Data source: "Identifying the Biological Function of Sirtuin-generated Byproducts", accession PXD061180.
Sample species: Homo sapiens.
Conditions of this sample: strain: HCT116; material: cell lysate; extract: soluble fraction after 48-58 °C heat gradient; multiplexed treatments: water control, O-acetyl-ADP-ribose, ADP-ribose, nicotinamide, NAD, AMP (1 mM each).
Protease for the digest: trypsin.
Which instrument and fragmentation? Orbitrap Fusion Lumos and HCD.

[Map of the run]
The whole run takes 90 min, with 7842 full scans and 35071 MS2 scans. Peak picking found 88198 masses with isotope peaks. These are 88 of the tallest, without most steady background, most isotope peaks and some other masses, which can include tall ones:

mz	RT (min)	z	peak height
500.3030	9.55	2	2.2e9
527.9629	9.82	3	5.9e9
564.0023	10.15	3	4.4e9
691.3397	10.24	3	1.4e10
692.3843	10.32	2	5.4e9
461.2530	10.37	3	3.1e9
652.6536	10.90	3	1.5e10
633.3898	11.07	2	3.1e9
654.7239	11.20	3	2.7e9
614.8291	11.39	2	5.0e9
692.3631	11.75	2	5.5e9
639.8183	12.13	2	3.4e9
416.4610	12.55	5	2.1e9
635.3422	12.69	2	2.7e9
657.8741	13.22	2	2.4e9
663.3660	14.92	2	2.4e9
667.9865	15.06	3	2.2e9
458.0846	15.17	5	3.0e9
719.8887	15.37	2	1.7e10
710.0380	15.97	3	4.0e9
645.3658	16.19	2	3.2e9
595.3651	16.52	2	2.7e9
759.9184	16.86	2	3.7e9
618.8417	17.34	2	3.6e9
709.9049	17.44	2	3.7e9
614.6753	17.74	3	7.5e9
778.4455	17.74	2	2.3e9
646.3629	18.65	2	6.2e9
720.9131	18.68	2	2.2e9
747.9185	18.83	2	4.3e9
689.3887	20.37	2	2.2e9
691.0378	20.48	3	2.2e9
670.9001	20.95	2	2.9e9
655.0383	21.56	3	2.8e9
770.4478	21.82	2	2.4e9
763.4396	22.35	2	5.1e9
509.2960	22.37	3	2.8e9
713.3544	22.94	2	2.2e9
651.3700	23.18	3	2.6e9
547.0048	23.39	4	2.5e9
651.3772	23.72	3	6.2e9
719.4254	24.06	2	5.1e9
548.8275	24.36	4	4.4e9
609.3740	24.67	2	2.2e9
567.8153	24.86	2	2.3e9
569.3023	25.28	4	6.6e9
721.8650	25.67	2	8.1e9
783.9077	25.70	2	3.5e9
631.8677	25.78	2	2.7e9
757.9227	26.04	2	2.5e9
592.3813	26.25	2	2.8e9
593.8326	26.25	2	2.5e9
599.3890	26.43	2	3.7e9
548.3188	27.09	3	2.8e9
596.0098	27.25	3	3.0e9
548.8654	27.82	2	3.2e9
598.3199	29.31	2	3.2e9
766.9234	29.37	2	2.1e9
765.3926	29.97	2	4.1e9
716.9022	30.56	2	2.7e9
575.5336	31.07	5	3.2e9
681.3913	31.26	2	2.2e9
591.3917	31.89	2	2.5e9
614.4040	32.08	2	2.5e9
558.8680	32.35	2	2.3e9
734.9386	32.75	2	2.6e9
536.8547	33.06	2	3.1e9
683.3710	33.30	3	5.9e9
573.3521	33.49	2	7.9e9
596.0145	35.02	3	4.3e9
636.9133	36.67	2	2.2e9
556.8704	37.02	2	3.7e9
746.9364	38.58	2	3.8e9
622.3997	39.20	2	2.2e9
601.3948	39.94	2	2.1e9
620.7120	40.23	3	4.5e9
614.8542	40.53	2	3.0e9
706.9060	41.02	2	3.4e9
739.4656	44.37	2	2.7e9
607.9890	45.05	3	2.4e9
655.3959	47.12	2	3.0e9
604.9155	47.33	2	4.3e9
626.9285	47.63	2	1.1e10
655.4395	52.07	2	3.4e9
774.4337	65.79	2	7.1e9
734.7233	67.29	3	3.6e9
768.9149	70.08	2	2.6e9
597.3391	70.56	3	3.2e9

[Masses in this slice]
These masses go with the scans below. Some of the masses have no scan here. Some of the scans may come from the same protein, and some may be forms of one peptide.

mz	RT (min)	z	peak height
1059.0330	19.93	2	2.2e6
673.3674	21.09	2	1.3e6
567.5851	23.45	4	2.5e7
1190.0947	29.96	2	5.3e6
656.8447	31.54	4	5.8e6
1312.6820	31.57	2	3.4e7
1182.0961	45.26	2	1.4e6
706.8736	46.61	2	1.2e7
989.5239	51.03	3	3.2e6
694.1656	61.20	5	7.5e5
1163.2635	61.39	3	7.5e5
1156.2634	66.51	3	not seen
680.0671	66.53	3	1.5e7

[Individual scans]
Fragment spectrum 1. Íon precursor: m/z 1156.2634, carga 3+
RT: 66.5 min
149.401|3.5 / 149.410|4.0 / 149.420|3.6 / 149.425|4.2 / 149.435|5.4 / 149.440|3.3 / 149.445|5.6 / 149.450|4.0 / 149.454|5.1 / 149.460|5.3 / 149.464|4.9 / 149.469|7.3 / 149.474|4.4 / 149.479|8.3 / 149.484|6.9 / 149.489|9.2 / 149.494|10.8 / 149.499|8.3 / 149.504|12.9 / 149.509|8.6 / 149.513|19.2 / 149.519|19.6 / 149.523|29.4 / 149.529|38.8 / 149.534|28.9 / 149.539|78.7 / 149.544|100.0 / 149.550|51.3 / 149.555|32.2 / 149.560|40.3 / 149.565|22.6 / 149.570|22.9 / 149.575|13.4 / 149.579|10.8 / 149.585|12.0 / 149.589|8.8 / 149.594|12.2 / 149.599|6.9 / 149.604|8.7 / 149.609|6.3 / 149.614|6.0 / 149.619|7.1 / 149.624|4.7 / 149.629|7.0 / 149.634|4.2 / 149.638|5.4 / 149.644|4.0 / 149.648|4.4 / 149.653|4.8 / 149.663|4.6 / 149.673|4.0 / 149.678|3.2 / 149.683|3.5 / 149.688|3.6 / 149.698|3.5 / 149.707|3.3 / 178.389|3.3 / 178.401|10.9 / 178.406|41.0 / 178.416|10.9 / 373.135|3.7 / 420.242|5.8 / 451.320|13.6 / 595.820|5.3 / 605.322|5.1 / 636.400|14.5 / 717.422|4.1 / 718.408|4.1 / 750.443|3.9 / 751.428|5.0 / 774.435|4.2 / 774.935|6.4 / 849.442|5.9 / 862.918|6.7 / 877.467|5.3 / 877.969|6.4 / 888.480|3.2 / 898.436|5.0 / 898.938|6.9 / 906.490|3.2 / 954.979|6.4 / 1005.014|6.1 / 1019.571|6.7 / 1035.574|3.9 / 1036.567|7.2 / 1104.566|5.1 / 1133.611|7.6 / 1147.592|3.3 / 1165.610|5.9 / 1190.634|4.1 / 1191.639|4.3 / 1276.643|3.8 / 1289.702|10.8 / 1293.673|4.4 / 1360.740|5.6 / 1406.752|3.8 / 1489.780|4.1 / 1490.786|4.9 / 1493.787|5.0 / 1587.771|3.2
Candidate peptides: {"[TMTpro]-N[Deamidated]GQLSTINGVAEQDELSLQEGDLNGQK[TMTpro]": 0.90}
Labelled peaks: {"451.320": "y1", "636.400": "y3", "750.443": "y4", "1035.574": "y7", "420.242": "b1", "605.322": "b3", "718.408": "b4", "906.490": "b6", "1019.571": "b7", "1133.611": "b8", "1190.634": "b9", "1289.702": "b10", "1360.740": "b11", "1489.780": "b12", "1147.592": "y8-17", "888.480": "b6-18", "1191.639": "b9+i", "1490.786": "b12+i"}

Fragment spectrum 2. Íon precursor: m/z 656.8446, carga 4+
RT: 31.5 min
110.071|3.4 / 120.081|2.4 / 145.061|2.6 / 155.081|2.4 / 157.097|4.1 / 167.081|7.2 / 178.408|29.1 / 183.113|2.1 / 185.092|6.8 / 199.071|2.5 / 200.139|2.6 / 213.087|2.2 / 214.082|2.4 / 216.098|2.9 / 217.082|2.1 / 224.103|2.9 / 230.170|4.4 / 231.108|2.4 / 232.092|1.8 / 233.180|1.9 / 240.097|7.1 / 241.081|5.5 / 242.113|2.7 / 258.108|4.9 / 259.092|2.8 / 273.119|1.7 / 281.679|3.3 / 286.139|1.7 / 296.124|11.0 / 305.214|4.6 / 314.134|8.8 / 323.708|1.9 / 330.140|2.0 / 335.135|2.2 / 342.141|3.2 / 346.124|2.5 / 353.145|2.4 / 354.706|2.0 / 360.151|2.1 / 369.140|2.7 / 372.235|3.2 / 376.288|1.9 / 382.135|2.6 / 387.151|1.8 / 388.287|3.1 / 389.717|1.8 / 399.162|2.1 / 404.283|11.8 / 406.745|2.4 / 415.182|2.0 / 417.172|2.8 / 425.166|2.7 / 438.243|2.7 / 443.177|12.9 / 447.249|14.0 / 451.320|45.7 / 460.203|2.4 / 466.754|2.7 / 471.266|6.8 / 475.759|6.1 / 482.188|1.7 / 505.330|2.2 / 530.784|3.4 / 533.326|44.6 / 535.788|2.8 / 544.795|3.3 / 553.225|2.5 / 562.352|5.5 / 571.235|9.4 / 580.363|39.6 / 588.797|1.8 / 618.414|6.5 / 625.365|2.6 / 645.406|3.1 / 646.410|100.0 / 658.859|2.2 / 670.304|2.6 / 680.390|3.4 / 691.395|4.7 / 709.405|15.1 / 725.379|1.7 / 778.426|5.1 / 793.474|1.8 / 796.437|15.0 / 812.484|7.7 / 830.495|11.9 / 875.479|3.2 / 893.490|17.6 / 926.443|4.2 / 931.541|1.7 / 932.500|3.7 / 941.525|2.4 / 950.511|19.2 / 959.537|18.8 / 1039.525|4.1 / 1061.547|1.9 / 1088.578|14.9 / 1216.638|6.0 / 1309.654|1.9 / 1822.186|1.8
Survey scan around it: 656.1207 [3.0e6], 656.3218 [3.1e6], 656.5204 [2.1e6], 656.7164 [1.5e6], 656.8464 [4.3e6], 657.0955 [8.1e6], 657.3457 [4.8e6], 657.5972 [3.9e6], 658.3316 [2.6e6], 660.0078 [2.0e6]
Candidate peptides: {"[TMTpro]-VELPSEEQVSGSQGPSEEK[TMTpro]": 0.99}
Labelled peaks: {"451.320": "y1", "580.363": "y2", "709.405": "y3", "796.437": "y4", "893.490": "y5", "447.249": "y5^2", "950.511": "y6", "475.759": "y6^2", "1309.654": "y10", "404.283": "b1", "533.326": "b2", "646.410": "b3", "830.495": "b5", "959.537": "b6", "1088.578": "b7", "1216.638": "b8", "562.352": "y2-18", "281.679": "y2-18^2", "691.395": "y3-18", "778.426": "y4-18", "389.717": "y4-18^2", "875.479": "y5-18", "438.243": "y5-18^2", "932.500": "y6-18", "466.754": "y6-18^2", "1061.547": "y7-17", "530.784": "y7-18^2", "812.484": "b5-18", "941.525": "b6-18", "376.288": "a1", "505.330": "a2", "618.414": "a3", "931.541": "a6", "145.061": "int. SG", "155.081": "int. GP", "157.097": "int. PS-28", "167.081": "int. PS-18", "185.092": "int. PS", "199.071": "int. SE-18", "214.082": "int. SGS-18", "216.098": "int. SQ", "217.082": "int. SE", "224.103": "int. GPS-18", "232.092": "int. SGS", "240.097": "int. EQ-18", "241.081": "int. EE-18", "242.113": "int. GPS", "258.108": "int. EQ", "259.092": "int. EE", "273.119": "int. GSQ", "296.124": "int. PSE-18", "314.134": "int. PSE", "330.140": "int. GSQG", "346.124": "int. SEE", "360.151": "int. SGSQ", "369.140": "int. EEQ-18", "387.151": "int. EEQ", "443.177": "int. PSEE", "571.235": "int. PSEEQ", "670.304": "int. PSEEQV", "305.214": "whole tag"}

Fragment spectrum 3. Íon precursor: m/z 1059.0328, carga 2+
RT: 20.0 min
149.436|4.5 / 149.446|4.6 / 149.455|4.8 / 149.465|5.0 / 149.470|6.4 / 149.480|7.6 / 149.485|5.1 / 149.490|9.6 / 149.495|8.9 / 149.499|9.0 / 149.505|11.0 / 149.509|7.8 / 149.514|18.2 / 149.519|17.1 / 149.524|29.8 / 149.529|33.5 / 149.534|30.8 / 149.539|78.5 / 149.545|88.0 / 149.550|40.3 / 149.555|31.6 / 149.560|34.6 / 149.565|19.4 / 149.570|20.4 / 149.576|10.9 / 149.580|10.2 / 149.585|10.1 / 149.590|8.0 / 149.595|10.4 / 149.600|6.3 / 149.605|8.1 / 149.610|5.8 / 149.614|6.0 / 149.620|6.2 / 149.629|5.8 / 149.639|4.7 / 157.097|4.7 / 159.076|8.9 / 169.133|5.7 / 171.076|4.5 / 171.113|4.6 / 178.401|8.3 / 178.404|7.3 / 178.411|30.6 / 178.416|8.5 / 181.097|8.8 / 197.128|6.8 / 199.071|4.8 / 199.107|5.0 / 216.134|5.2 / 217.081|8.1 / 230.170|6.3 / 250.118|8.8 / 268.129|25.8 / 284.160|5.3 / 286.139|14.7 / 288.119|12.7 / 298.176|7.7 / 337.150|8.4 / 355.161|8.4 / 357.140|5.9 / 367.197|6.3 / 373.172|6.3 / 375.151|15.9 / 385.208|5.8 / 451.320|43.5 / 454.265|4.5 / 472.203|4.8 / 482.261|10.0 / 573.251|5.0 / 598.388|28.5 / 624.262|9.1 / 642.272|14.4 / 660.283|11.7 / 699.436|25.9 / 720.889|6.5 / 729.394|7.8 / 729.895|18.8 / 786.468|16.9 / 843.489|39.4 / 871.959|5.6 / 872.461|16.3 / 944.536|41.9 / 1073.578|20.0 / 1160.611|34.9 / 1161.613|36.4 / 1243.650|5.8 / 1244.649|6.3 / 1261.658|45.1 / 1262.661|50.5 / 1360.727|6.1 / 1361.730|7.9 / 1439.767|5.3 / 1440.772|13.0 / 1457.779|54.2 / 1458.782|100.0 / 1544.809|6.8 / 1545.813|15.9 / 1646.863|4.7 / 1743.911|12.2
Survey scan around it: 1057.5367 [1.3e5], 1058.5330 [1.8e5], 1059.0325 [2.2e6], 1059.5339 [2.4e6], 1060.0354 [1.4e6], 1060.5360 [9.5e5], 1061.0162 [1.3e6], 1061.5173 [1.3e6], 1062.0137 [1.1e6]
Candidate peptides: {"SAESPTSPVTSETGSTFK[TMTpro]": 0.99}
Labelled peaks: {"451.320": "y1", "598.388": "y2", "699.436": "y3", "786.468": "y4", "843.489": "y5", "944.536": "y6", "1073.578": "y7", "1160.611": "y8", "1261.658": "y9", "1360.727": "y10", "1457.779": "y11", "729.394": "y11^2", "1544.809": "y12", "871.959": "y14^2", "159.076": "b2", "288.119": "b3", "375.151": "b4", "472.203": "b5", "573.251": "b6", "660.283": "b7", "1243.650": "y9-18", "1439.767": "y11-18", "357.140": "b4-18", "642.272": "b7-18", "268.129": "int. SPT-18", "284.160": "int. SPV", "286.139": "int. SPT", "298.176": "int. PVT", "373.172": "int. SPTS", "385.208": "int. TSPV", "482.261": "int. PTSPV", "1161.613": "y8+i", "1244.649": "y9-18+i", "1262.661": "y9+i", "1361.730": "y10+i"}

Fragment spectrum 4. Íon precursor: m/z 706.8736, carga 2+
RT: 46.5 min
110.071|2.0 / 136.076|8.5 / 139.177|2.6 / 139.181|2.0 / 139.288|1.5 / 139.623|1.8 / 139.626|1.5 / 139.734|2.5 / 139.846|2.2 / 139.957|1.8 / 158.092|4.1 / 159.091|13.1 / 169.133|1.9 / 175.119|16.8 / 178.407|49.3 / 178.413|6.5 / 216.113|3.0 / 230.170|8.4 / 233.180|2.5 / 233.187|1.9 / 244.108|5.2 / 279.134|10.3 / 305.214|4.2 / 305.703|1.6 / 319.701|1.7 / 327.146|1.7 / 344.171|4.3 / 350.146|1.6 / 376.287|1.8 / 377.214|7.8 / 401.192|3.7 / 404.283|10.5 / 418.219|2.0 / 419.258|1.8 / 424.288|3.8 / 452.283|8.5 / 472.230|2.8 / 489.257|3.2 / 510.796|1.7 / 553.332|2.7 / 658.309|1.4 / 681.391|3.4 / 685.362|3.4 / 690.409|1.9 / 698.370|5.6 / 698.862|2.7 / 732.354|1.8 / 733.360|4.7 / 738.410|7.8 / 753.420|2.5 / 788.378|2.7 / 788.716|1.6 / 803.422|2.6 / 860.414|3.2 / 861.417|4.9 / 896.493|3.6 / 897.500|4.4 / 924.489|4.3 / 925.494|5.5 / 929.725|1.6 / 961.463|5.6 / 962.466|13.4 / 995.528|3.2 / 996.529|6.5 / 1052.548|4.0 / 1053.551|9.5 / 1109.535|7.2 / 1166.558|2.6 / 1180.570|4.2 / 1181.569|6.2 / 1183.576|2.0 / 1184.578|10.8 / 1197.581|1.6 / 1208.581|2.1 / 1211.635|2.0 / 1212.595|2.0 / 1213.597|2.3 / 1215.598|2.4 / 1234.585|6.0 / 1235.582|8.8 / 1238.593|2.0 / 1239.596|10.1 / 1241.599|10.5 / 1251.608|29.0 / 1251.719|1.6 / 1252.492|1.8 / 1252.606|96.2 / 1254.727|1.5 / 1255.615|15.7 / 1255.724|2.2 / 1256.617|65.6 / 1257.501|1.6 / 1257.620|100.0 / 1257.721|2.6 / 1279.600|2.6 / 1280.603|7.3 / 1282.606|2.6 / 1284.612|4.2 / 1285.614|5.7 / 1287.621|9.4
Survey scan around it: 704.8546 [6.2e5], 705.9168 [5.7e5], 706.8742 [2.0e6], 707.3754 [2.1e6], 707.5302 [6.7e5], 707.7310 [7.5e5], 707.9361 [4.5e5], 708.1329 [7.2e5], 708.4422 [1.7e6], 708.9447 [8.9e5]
Candidate peptides: {"[TMTpro]-FTQGWAGWR": 0.90}
Labelled peaks: {"175.119": "y1", "418.219": "y3", "489.257": "y4", "732.354": "y6", "860.414": "y7", "961.463": "y8", "452.283": "b1", "553.332": "b2", "681.391": "b3", "738.410": "b4", "924.489": "b5", "995.528": "b6", "1052.548": "b7", "158.092": "y1-17", "344.171": "y2-17", "401.192": "y3-17", "472.230": "y4-17", "658.309": "y5-17", "424.288": "a1", "896.493": "a5", "159.091": "imm(W)", "305.214": "whole tag"}

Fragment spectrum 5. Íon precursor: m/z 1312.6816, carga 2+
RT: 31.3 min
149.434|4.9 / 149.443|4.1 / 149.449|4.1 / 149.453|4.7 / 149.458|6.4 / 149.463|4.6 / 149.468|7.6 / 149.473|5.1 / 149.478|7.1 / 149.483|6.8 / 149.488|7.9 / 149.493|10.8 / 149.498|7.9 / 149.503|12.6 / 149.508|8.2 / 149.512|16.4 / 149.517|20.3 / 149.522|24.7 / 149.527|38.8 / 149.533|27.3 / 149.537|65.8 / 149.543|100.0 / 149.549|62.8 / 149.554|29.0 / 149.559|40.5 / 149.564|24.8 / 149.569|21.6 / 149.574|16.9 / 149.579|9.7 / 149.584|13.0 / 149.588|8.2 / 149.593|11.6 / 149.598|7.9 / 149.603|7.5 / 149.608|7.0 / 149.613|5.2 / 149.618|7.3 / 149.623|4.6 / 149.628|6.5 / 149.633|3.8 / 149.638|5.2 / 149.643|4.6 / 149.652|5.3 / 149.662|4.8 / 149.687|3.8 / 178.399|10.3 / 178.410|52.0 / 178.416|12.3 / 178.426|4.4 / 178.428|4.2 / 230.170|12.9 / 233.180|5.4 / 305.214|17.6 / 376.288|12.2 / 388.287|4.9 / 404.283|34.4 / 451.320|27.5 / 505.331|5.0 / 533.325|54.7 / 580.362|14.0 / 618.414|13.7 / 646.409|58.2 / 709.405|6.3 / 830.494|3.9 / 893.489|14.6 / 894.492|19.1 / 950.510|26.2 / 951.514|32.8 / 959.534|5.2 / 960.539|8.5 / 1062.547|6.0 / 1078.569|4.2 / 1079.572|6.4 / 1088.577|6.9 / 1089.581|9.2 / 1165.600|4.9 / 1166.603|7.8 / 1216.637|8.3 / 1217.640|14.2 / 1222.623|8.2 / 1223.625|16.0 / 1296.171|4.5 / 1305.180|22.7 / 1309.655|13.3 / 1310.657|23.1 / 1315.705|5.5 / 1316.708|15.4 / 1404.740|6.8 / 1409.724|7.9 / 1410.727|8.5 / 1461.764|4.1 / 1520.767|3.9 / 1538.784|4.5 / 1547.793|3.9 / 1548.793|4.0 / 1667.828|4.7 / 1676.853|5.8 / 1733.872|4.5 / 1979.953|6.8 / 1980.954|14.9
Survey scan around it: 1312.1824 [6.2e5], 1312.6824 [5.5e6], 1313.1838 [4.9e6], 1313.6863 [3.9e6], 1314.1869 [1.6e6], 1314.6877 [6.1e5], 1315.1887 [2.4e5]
The same neutral mass as scan 2, at another charge and at about the same time. Recurring here: scan 2's b7, b8, y1, y2, y3, y5, y6 and y10.
Candidate peptides: {"[TMTpro]-VELPSEEQVSGSQGPSEEK[TMTpro]": 0.99}
Labelled peaks: {"451.320": "y1", "580.362": "y2", "709.405": "y3", "893.489": "y5", "950.510": "y6", "1078.569": "y7", "1165.600": "y8", "1222.623": "y9", "1309.655": "y10", "404.283": "b1", "533.325": "b2", "646.409": "b3", "830.494": "b5", "959.534": "b6", "1088.577": "b7", "1216.637": "b8", "1315.705": "b9", "376.288": "a1", "505.331": "a2", "618.414": "a3", "305.214": "whole tag", "1089.581": "b7+i"}

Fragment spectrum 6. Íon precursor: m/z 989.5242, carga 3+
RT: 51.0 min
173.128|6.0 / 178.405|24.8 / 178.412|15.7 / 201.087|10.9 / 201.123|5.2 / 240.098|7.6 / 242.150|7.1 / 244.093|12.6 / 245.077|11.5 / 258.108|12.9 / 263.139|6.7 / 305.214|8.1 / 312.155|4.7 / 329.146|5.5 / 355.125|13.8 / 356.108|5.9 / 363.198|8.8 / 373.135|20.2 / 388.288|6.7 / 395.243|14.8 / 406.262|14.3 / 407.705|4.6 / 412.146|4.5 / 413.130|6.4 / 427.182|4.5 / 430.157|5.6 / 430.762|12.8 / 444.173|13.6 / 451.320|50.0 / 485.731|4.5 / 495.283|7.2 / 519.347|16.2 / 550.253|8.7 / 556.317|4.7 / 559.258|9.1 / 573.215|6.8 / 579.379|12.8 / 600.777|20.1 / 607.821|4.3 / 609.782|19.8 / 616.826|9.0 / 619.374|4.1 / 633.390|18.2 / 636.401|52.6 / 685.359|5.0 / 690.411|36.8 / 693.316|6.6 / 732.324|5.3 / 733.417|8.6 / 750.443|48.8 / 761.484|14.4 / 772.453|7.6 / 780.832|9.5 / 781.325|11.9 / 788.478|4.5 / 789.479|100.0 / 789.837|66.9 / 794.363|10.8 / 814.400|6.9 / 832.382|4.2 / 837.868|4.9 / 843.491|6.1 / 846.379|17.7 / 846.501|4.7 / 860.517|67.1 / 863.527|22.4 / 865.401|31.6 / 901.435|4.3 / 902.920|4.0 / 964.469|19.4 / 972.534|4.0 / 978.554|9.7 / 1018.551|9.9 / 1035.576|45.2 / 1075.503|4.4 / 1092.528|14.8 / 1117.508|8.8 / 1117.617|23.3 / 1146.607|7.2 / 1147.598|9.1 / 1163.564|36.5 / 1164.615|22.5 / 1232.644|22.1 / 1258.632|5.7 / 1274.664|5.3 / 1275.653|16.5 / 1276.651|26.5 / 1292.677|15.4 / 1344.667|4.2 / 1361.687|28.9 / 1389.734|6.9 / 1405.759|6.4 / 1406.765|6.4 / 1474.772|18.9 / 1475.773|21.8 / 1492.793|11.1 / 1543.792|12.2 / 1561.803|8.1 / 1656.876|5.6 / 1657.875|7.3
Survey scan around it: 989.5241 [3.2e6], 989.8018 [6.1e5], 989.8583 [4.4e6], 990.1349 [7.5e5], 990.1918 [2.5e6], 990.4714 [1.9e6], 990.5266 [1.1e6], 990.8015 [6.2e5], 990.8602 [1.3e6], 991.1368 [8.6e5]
Against scan 1, this peptide measures about 500.22 Da lighter. Shared peaks include that scan's y1, y3, y4 and y7. Moved by the same mass: that scan's b6 to 406.262 (b1 here), b7 to 519.347 (b2 here), b8 to 633.390 (b3 here), b9 to 690.411 (b4 here), b10 to 789.479 (b5 here).
Candidate peptides: {"[TMTpro]-TINGVAEQDELSLQEGDLNGQK[TMTpro]": 0.99}
Labelled peaks: {"451.320": "y1", "579.379": "y2", "636.401": "y3", "750.443": "y4", "863.527": "y5", "978.554": "y6", "1035.576": "y7", "1164.615": "y8", "1292.677": "y9", "1405.759": "y10", "1492.793": "y11", "406.262": "b1", "519.347": "b2", "633.390": "b3", "690.411": "b4", "789.479": "b5", "860.517": "b6", "1117.617": "b8", "1232.644": "b9", "1361.687": "b10", "1474.772": "b11", "1561.803": "b12", "619.374": "y3-17", "733.417": "y4-17", "846.501": "y5-17", "1018.551": "y7-17", "1146.607": "y8-18", "1147.598": "y8-17", "1274.664": "y9-18", "1275.653": "y9-17", "1475.773": "y11-17", "772.453": "b5-17", "843.491": "b6-17", "972.534": "b7-17", "1344.667": "b10-17", "1543.792": "b12-18", "1656.876": "b13-18", "1657.875": "b13-17", "761.484": "a5", "173.128": "int. LS-28", "201.087": "int. AE", "201.123": "int. LS", "240.098": "int. EQ-18", "242.150": "int. LQ", "244.093": "int. QD", "245.077": "int. DE", "258.108": "int. EQ", "329.146": "int. AEQ", "355.125": "int. EQD-18", "373.135": "int. EQD", "430.157": "int. QEGD", "444.173": "int. AEQD", "305.214": "whole tag", "1406.765": "y10+i"}

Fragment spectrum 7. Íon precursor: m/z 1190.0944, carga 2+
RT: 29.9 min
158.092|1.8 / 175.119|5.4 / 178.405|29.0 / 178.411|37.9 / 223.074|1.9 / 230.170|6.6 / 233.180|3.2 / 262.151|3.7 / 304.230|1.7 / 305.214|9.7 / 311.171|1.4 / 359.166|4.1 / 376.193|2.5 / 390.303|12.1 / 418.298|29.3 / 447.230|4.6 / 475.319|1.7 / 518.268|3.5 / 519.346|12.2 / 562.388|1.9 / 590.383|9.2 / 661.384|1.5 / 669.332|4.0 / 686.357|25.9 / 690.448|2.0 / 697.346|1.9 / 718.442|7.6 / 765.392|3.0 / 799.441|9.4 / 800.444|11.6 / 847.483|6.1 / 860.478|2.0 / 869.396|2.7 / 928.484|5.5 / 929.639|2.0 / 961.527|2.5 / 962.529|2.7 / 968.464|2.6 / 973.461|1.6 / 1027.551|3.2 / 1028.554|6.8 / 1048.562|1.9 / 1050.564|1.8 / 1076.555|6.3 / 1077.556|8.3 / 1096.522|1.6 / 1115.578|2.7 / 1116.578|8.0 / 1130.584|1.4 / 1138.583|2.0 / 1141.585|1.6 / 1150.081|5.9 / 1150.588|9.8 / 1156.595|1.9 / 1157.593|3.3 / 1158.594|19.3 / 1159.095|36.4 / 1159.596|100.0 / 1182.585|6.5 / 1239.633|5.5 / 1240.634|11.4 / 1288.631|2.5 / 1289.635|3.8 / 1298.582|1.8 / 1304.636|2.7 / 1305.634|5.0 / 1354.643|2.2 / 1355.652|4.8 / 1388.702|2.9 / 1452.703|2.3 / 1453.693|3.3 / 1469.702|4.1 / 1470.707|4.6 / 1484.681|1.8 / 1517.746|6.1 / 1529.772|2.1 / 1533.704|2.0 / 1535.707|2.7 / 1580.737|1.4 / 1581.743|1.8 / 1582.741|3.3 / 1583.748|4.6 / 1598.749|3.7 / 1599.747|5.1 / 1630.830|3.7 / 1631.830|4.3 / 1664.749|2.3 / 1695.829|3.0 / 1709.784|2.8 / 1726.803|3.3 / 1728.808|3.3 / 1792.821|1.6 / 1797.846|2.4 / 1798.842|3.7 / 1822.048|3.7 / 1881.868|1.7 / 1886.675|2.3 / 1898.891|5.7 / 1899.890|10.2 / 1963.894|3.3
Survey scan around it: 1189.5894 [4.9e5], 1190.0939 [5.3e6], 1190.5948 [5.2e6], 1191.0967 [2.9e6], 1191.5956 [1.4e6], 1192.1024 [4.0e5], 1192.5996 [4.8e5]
Candidate peptides: {"[TMTpro]-ITAQENDM[Oxidation]EVELPAAANSR": 0.99}
Labelled peaks: {"175.119": "y1", "262.151": "y2", "376.193": "y3", "447.230": "y4", "518.268": "y5", "686.357": "y7", "799.441": "y8", "928.484": "y9", "1027.551": "y10", "1156.595": "y11", "418.298": "b1", "519.346": "b2", "590.383": "b3", "718.442": "b4", "847.483": "b5", "961.527": "b6", "1076.555": "b7", "1580.737": "b11", "158.092": "y1-17", "359.166": "y3-17", "669.332": "y7-17", "1138.583": "y11-18", "1239.633": "y12-64", "1159.596": "b8-64", "1288.631": "b9-64", "390.303": "a1", "562.388": "a3", "690.448": "a4", "1048.562": "a7", "311.171": "int. PAAA", "305.214": "whole tag", "962.529": "b6+i", "1077.556": "b7+i", "1289.635": "b9-64+i", "1581.743": "b11+i", "1582.741": "b11+2i", "1583.748": "b11+3i"}

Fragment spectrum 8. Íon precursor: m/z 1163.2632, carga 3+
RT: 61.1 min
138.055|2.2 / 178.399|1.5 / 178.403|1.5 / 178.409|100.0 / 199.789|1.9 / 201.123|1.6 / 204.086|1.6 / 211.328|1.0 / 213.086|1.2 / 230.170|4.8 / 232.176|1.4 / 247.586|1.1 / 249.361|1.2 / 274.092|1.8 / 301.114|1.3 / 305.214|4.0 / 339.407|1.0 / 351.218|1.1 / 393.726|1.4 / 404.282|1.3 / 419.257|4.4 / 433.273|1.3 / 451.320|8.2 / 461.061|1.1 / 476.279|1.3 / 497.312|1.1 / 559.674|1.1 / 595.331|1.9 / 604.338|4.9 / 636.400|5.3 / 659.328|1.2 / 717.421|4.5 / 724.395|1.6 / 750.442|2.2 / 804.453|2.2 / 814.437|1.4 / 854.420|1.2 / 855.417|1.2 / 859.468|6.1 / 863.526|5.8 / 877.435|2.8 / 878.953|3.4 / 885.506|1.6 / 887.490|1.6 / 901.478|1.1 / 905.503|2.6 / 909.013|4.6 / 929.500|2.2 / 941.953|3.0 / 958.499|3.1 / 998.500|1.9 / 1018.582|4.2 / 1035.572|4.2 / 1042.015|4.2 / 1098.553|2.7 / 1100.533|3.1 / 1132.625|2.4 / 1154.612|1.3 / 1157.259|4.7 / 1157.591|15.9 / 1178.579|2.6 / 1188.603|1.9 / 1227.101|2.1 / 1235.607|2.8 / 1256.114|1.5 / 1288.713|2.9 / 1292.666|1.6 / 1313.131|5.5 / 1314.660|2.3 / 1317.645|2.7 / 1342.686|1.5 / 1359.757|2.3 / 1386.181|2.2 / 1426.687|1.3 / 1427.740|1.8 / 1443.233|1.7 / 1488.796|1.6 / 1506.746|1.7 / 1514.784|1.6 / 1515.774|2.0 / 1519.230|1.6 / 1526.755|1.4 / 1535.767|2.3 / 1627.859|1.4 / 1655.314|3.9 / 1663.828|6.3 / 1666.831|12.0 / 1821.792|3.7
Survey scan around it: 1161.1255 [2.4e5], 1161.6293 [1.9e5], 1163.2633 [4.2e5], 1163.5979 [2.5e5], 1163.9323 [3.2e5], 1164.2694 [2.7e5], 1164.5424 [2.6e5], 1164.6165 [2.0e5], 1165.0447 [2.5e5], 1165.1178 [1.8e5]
Candidate peptides: unidentified

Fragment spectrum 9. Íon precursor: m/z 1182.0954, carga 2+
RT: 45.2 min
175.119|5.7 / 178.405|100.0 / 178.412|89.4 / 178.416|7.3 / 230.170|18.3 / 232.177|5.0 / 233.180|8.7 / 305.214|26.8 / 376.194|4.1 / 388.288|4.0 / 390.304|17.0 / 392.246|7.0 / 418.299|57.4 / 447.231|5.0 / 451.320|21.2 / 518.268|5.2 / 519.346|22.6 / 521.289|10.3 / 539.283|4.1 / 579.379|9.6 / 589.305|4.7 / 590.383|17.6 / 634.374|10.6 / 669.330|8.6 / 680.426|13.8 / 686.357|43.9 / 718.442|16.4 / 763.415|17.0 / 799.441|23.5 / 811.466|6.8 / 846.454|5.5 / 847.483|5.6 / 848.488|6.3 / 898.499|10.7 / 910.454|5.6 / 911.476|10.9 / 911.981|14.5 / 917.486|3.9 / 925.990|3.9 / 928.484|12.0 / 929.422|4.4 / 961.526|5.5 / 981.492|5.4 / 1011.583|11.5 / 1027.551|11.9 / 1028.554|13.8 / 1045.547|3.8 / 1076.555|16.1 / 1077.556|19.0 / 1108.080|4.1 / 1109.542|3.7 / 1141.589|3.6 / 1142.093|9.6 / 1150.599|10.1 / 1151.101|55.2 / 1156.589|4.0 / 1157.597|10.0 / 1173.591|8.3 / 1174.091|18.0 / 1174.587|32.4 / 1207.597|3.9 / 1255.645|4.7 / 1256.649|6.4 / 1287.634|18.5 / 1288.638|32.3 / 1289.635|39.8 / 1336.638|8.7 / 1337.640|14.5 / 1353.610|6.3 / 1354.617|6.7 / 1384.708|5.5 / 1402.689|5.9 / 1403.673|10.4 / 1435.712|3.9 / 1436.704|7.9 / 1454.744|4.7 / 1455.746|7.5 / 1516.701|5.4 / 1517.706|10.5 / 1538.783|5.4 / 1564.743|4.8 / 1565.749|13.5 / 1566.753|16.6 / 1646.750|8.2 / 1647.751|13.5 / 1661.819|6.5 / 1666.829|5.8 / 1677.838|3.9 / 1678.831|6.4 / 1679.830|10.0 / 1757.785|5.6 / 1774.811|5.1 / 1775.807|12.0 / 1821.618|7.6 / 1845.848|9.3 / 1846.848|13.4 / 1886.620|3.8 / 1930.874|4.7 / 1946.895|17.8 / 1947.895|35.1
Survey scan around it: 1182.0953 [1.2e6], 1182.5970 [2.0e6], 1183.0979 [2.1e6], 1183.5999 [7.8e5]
Relative to scan 7, this peptide measures about 16.00 Da lighter. Recurring here: that scan's y3, y4, y5, y7, y8, y9, y10 and y11. Moved by the same mass: that scan's b11 to 1564.743.
Candidate peptides: {"[TMTpro]-ITAQENDMEVELPAAANSR": 0.99}
Labelled peaks: {"175.119": "y1", "376.194": "y3", "447.231": "y4", "518.268": "y5", "589.305": "y6", "686.357": "y7", "799.441": "y8", "928.484": "y9", "1027.551": "y10", "1156.589": "y11", "1287.634": "y12", "1516.701": "y14", "418.299": "b1", "519.346": "b2", "590.383": "b3", "718.442": "b4", "847.483": "b5", "961.526": "b6", "1076.555": "b7", "1207.597": "b8", "1336.638": "b9", "1435.712": "b10", "1564.743": "b11", "1677.838": "b12", "669.330": "y7-17", "390.304": "a1", "1173.591": "prec-17^2", "305.214": "whole tag", "1028.554": "y10+i", "1077.556": "b7+i", "1174.091": "prec-17^2+i", "1174.587": "prec-17^2+2i", "1678.831": "b12+i", "1679.830": "b12+2i"}

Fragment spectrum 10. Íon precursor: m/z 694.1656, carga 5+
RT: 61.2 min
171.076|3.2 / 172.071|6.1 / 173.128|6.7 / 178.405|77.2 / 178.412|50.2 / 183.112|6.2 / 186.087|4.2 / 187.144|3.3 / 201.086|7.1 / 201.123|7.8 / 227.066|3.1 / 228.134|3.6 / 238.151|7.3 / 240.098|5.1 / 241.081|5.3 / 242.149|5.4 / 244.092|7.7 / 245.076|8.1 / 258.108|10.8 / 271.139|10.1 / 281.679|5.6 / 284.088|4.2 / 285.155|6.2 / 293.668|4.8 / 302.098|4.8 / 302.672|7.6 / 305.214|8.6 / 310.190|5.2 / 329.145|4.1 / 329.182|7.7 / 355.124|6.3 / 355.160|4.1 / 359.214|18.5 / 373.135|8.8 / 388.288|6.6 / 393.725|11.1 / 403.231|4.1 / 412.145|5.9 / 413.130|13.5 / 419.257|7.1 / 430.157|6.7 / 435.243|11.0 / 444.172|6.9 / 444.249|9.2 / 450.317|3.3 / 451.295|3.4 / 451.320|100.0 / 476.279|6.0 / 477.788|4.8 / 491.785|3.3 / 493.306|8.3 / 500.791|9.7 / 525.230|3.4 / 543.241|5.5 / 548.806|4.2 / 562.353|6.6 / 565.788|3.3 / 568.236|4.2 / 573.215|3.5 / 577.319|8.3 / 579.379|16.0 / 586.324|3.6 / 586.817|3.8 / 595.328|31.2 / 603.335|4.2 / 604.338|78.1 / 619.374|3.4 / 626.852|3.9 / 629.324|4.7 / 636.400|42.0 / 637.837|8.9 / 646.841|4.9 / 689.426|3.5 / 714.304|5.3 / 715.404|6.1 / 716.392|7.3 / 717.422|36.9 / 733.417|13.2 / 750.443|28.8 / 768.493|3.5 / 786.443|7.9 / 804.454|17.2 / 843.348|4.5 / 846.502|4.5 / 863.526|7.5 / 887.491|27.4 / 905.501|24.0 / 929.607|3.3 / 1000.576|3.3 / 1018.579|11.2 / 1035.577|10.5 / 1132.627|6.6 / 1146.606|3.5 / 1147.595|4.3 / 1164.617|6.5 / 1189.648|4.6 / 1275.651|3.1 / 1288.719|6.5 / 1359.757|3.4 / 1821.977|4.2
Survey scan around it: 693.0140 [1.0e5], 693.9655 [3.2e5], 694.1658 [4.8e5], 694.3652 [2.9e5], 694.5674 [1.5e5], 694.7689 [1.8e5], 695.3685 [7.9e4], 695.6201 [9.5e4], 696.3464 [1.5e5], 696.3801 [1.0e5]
Candidate peptides: {"[TMTpro]-NGQLSTINGVAEQDELSLQEGDLNGQK[TMTpro] as its M+1 isotope": 0.99}
Labelled peaks: {"451.320": "y1", "579.379": "y2", "636.400": "y3", "750.443": "y4", "863.526": "y5", "1035.577": "y7", "1164.617": "y8", "646.841": "y9^2", "419.257": "b1", "476.279": "b2", "604.338": "b3", "717.422": "b4", "804.454": "b5", "905.501": "b6", "1018.579": "b7", "1132.627": "b8", "1189.648": "b9", "1288.719": "b10", "1359.757": "b11", "562.353": "y2-17", "281.679": "y2-17^2", "619.374": "y3-17", "310.190": "y3-17^2", "733.417": "y4-17", "846.502": "y5-17", "1146.606": "y8-18", "1147.595": "y8-17", "1275.651": "y9-17", "637.837": "y9-18^2", "586.324": "b3-18", "786.443": "b5-18", "887.491": "b6-18", "1000.576": "b7-18", "689.426": "a4", "172.071": "int. NG", "173.128": "int. LS-28", "183.112": "int. LS-18", "186.087": "int. GQ", "201.086": "int. AE", "201.123": "int. LS", "227.066": "int. DE-18", "228.134": "int. IN", "240.098": "int. EQ-18", "242.149": "int. QL", "244.092": "int. QD", "245.076": "int. DE", "258.108": "int. EQ", "271.139": "int. NGV", "284.088": "int. EGD-18", "285.155": "int. ING", "302.098": "int. EGD", "329.145": "int. AEQ", "329.182": "int. QLS", "355.124": "int. EQD-18", "373.135": "int. EQD", "430.157": "int. QEGD", "444.172": "int. AEQD", "305.214": "whole tag"}

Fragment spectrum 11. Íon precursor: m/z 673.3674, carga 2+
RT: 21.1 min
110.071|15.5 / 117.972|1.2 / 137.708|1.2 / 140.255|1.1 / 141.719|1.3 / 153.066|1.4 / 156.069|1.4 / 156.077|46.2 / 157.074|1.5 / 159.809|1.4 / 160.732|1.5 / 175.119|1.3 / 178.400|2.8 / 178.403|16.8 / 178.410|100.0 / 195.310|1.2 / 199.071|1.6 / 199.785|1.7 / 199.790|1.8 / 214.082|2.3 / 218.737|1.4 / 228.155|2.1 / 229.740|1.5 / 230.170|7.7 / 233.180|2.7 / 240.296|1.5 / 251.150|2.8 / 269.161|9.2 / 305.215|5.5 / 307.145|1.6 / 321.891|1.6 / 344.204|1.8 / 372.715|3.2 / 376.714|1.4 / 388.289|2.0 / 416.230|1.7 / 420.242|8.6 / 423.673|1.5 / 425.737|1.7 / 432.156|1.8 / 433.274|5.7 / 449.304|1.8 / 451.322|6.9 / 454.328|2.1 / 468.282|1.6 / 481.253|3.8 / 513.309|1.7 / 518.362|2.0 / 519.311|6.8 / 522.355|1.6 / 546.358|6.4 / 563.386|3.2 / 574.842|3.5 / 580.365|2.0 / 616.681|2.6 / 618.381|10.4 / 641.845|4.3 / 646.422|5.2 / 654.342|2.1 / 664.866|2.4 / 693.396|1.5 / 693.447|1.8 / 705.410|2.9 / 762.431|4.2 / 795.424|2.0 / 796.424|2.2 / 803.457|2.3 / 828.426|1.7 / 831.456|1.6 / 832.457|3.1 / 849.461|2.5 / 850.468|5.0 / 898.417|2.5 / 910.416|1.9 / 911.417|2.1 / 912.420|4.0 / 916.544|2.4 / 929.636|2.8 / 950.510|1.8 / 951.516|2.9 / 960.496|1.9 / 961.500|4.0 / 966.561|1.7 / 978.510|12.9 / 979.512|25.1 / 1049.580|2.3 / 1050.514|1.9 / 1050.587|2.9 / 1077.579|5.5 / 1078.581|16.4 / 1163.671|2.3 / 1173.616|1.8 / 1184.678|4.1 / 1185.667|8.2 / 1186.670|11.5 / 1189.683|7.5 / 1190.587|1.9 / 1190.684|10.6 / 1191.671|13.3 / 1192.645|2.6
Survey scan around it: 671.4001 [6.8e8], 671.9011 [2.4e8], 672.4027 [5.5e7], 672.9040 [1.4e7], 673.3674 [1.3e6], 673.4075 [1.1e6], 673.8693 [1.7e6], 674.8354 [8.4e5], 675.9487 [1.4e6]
Candidate peptides: {"[TMTpro]-DVVSGSEVLH": 0.99}
Labelled peaks: {"156.077": "y1", "269.161": "y2", "420.242": "b1", "519.311": "b2", "618.381": "b3", "705.410": "b4", "762.431": "b5", "849.461": "b6", "978.510": "b7", "1077.579": "b8", "251.150": "y2-18", "831.456": "b6-18", "960.496": "b7-18", "950.510": "a7", "1049.580": "a8", "110.071": "imm(H)", "305.215": "whole tag", "1050.587": "a8+i"}

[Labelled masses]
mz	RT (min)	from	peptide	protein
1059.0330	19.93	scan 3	SAESPTSPVTSETGSTFK[TMTpro]	AKAP12
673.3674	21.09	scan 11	[TMTpro]-DVVSGSEVLH	STARD7
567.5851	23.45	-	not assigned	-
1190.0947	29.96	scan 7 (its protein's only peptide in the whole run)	[TMTpro]-ITAQENDM[Oxidation]EVELPAAANSR	KIF2C (rests on one peptide)
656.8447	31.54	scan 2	[TMTpro]-VELPSEEQVSGSQGPSEEK[TMTpro]	AKAP12
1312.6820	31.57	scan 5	[TMTpro]-VELPSEEQVSGSQGPSEEK[TMTpro]	AKAP12
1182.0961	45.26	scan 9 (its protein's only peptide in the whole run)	[TMTpro]-ITAQENDMEVELPAAANSR	KIF2C (rests on one peptide)
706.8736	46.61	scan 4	[TMTpro]-FTQGWAGWR	AKAP12
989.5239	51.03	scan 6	[TMTpro]-TINGVAEQDELSLQEGDLNGQK[TMTpro]	AKAP12
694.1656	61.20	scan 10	[TMTpro]-NGQLSTINGVAEQDELSLQEGDLNGQK[TMTpro] as its M+1 isotope	AKAP12
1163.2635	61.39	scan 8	not assigned	-
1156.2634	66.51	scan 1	[TMTpro]-N[Deamidated]GQLSTINGVAEQDELSLQEGDLNGQK[TMTpro]	AKAP12
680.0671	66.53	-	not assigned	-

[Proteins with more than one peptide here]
- Scans 1, 2, 3, 4, 5, 6 and 10: 5 peptides of A-kinase anchor protein 12 (AKAP12, Q02952). These scans cover residues 59-85, 280-297, 300-308 and 377-395 of its 1782 residues.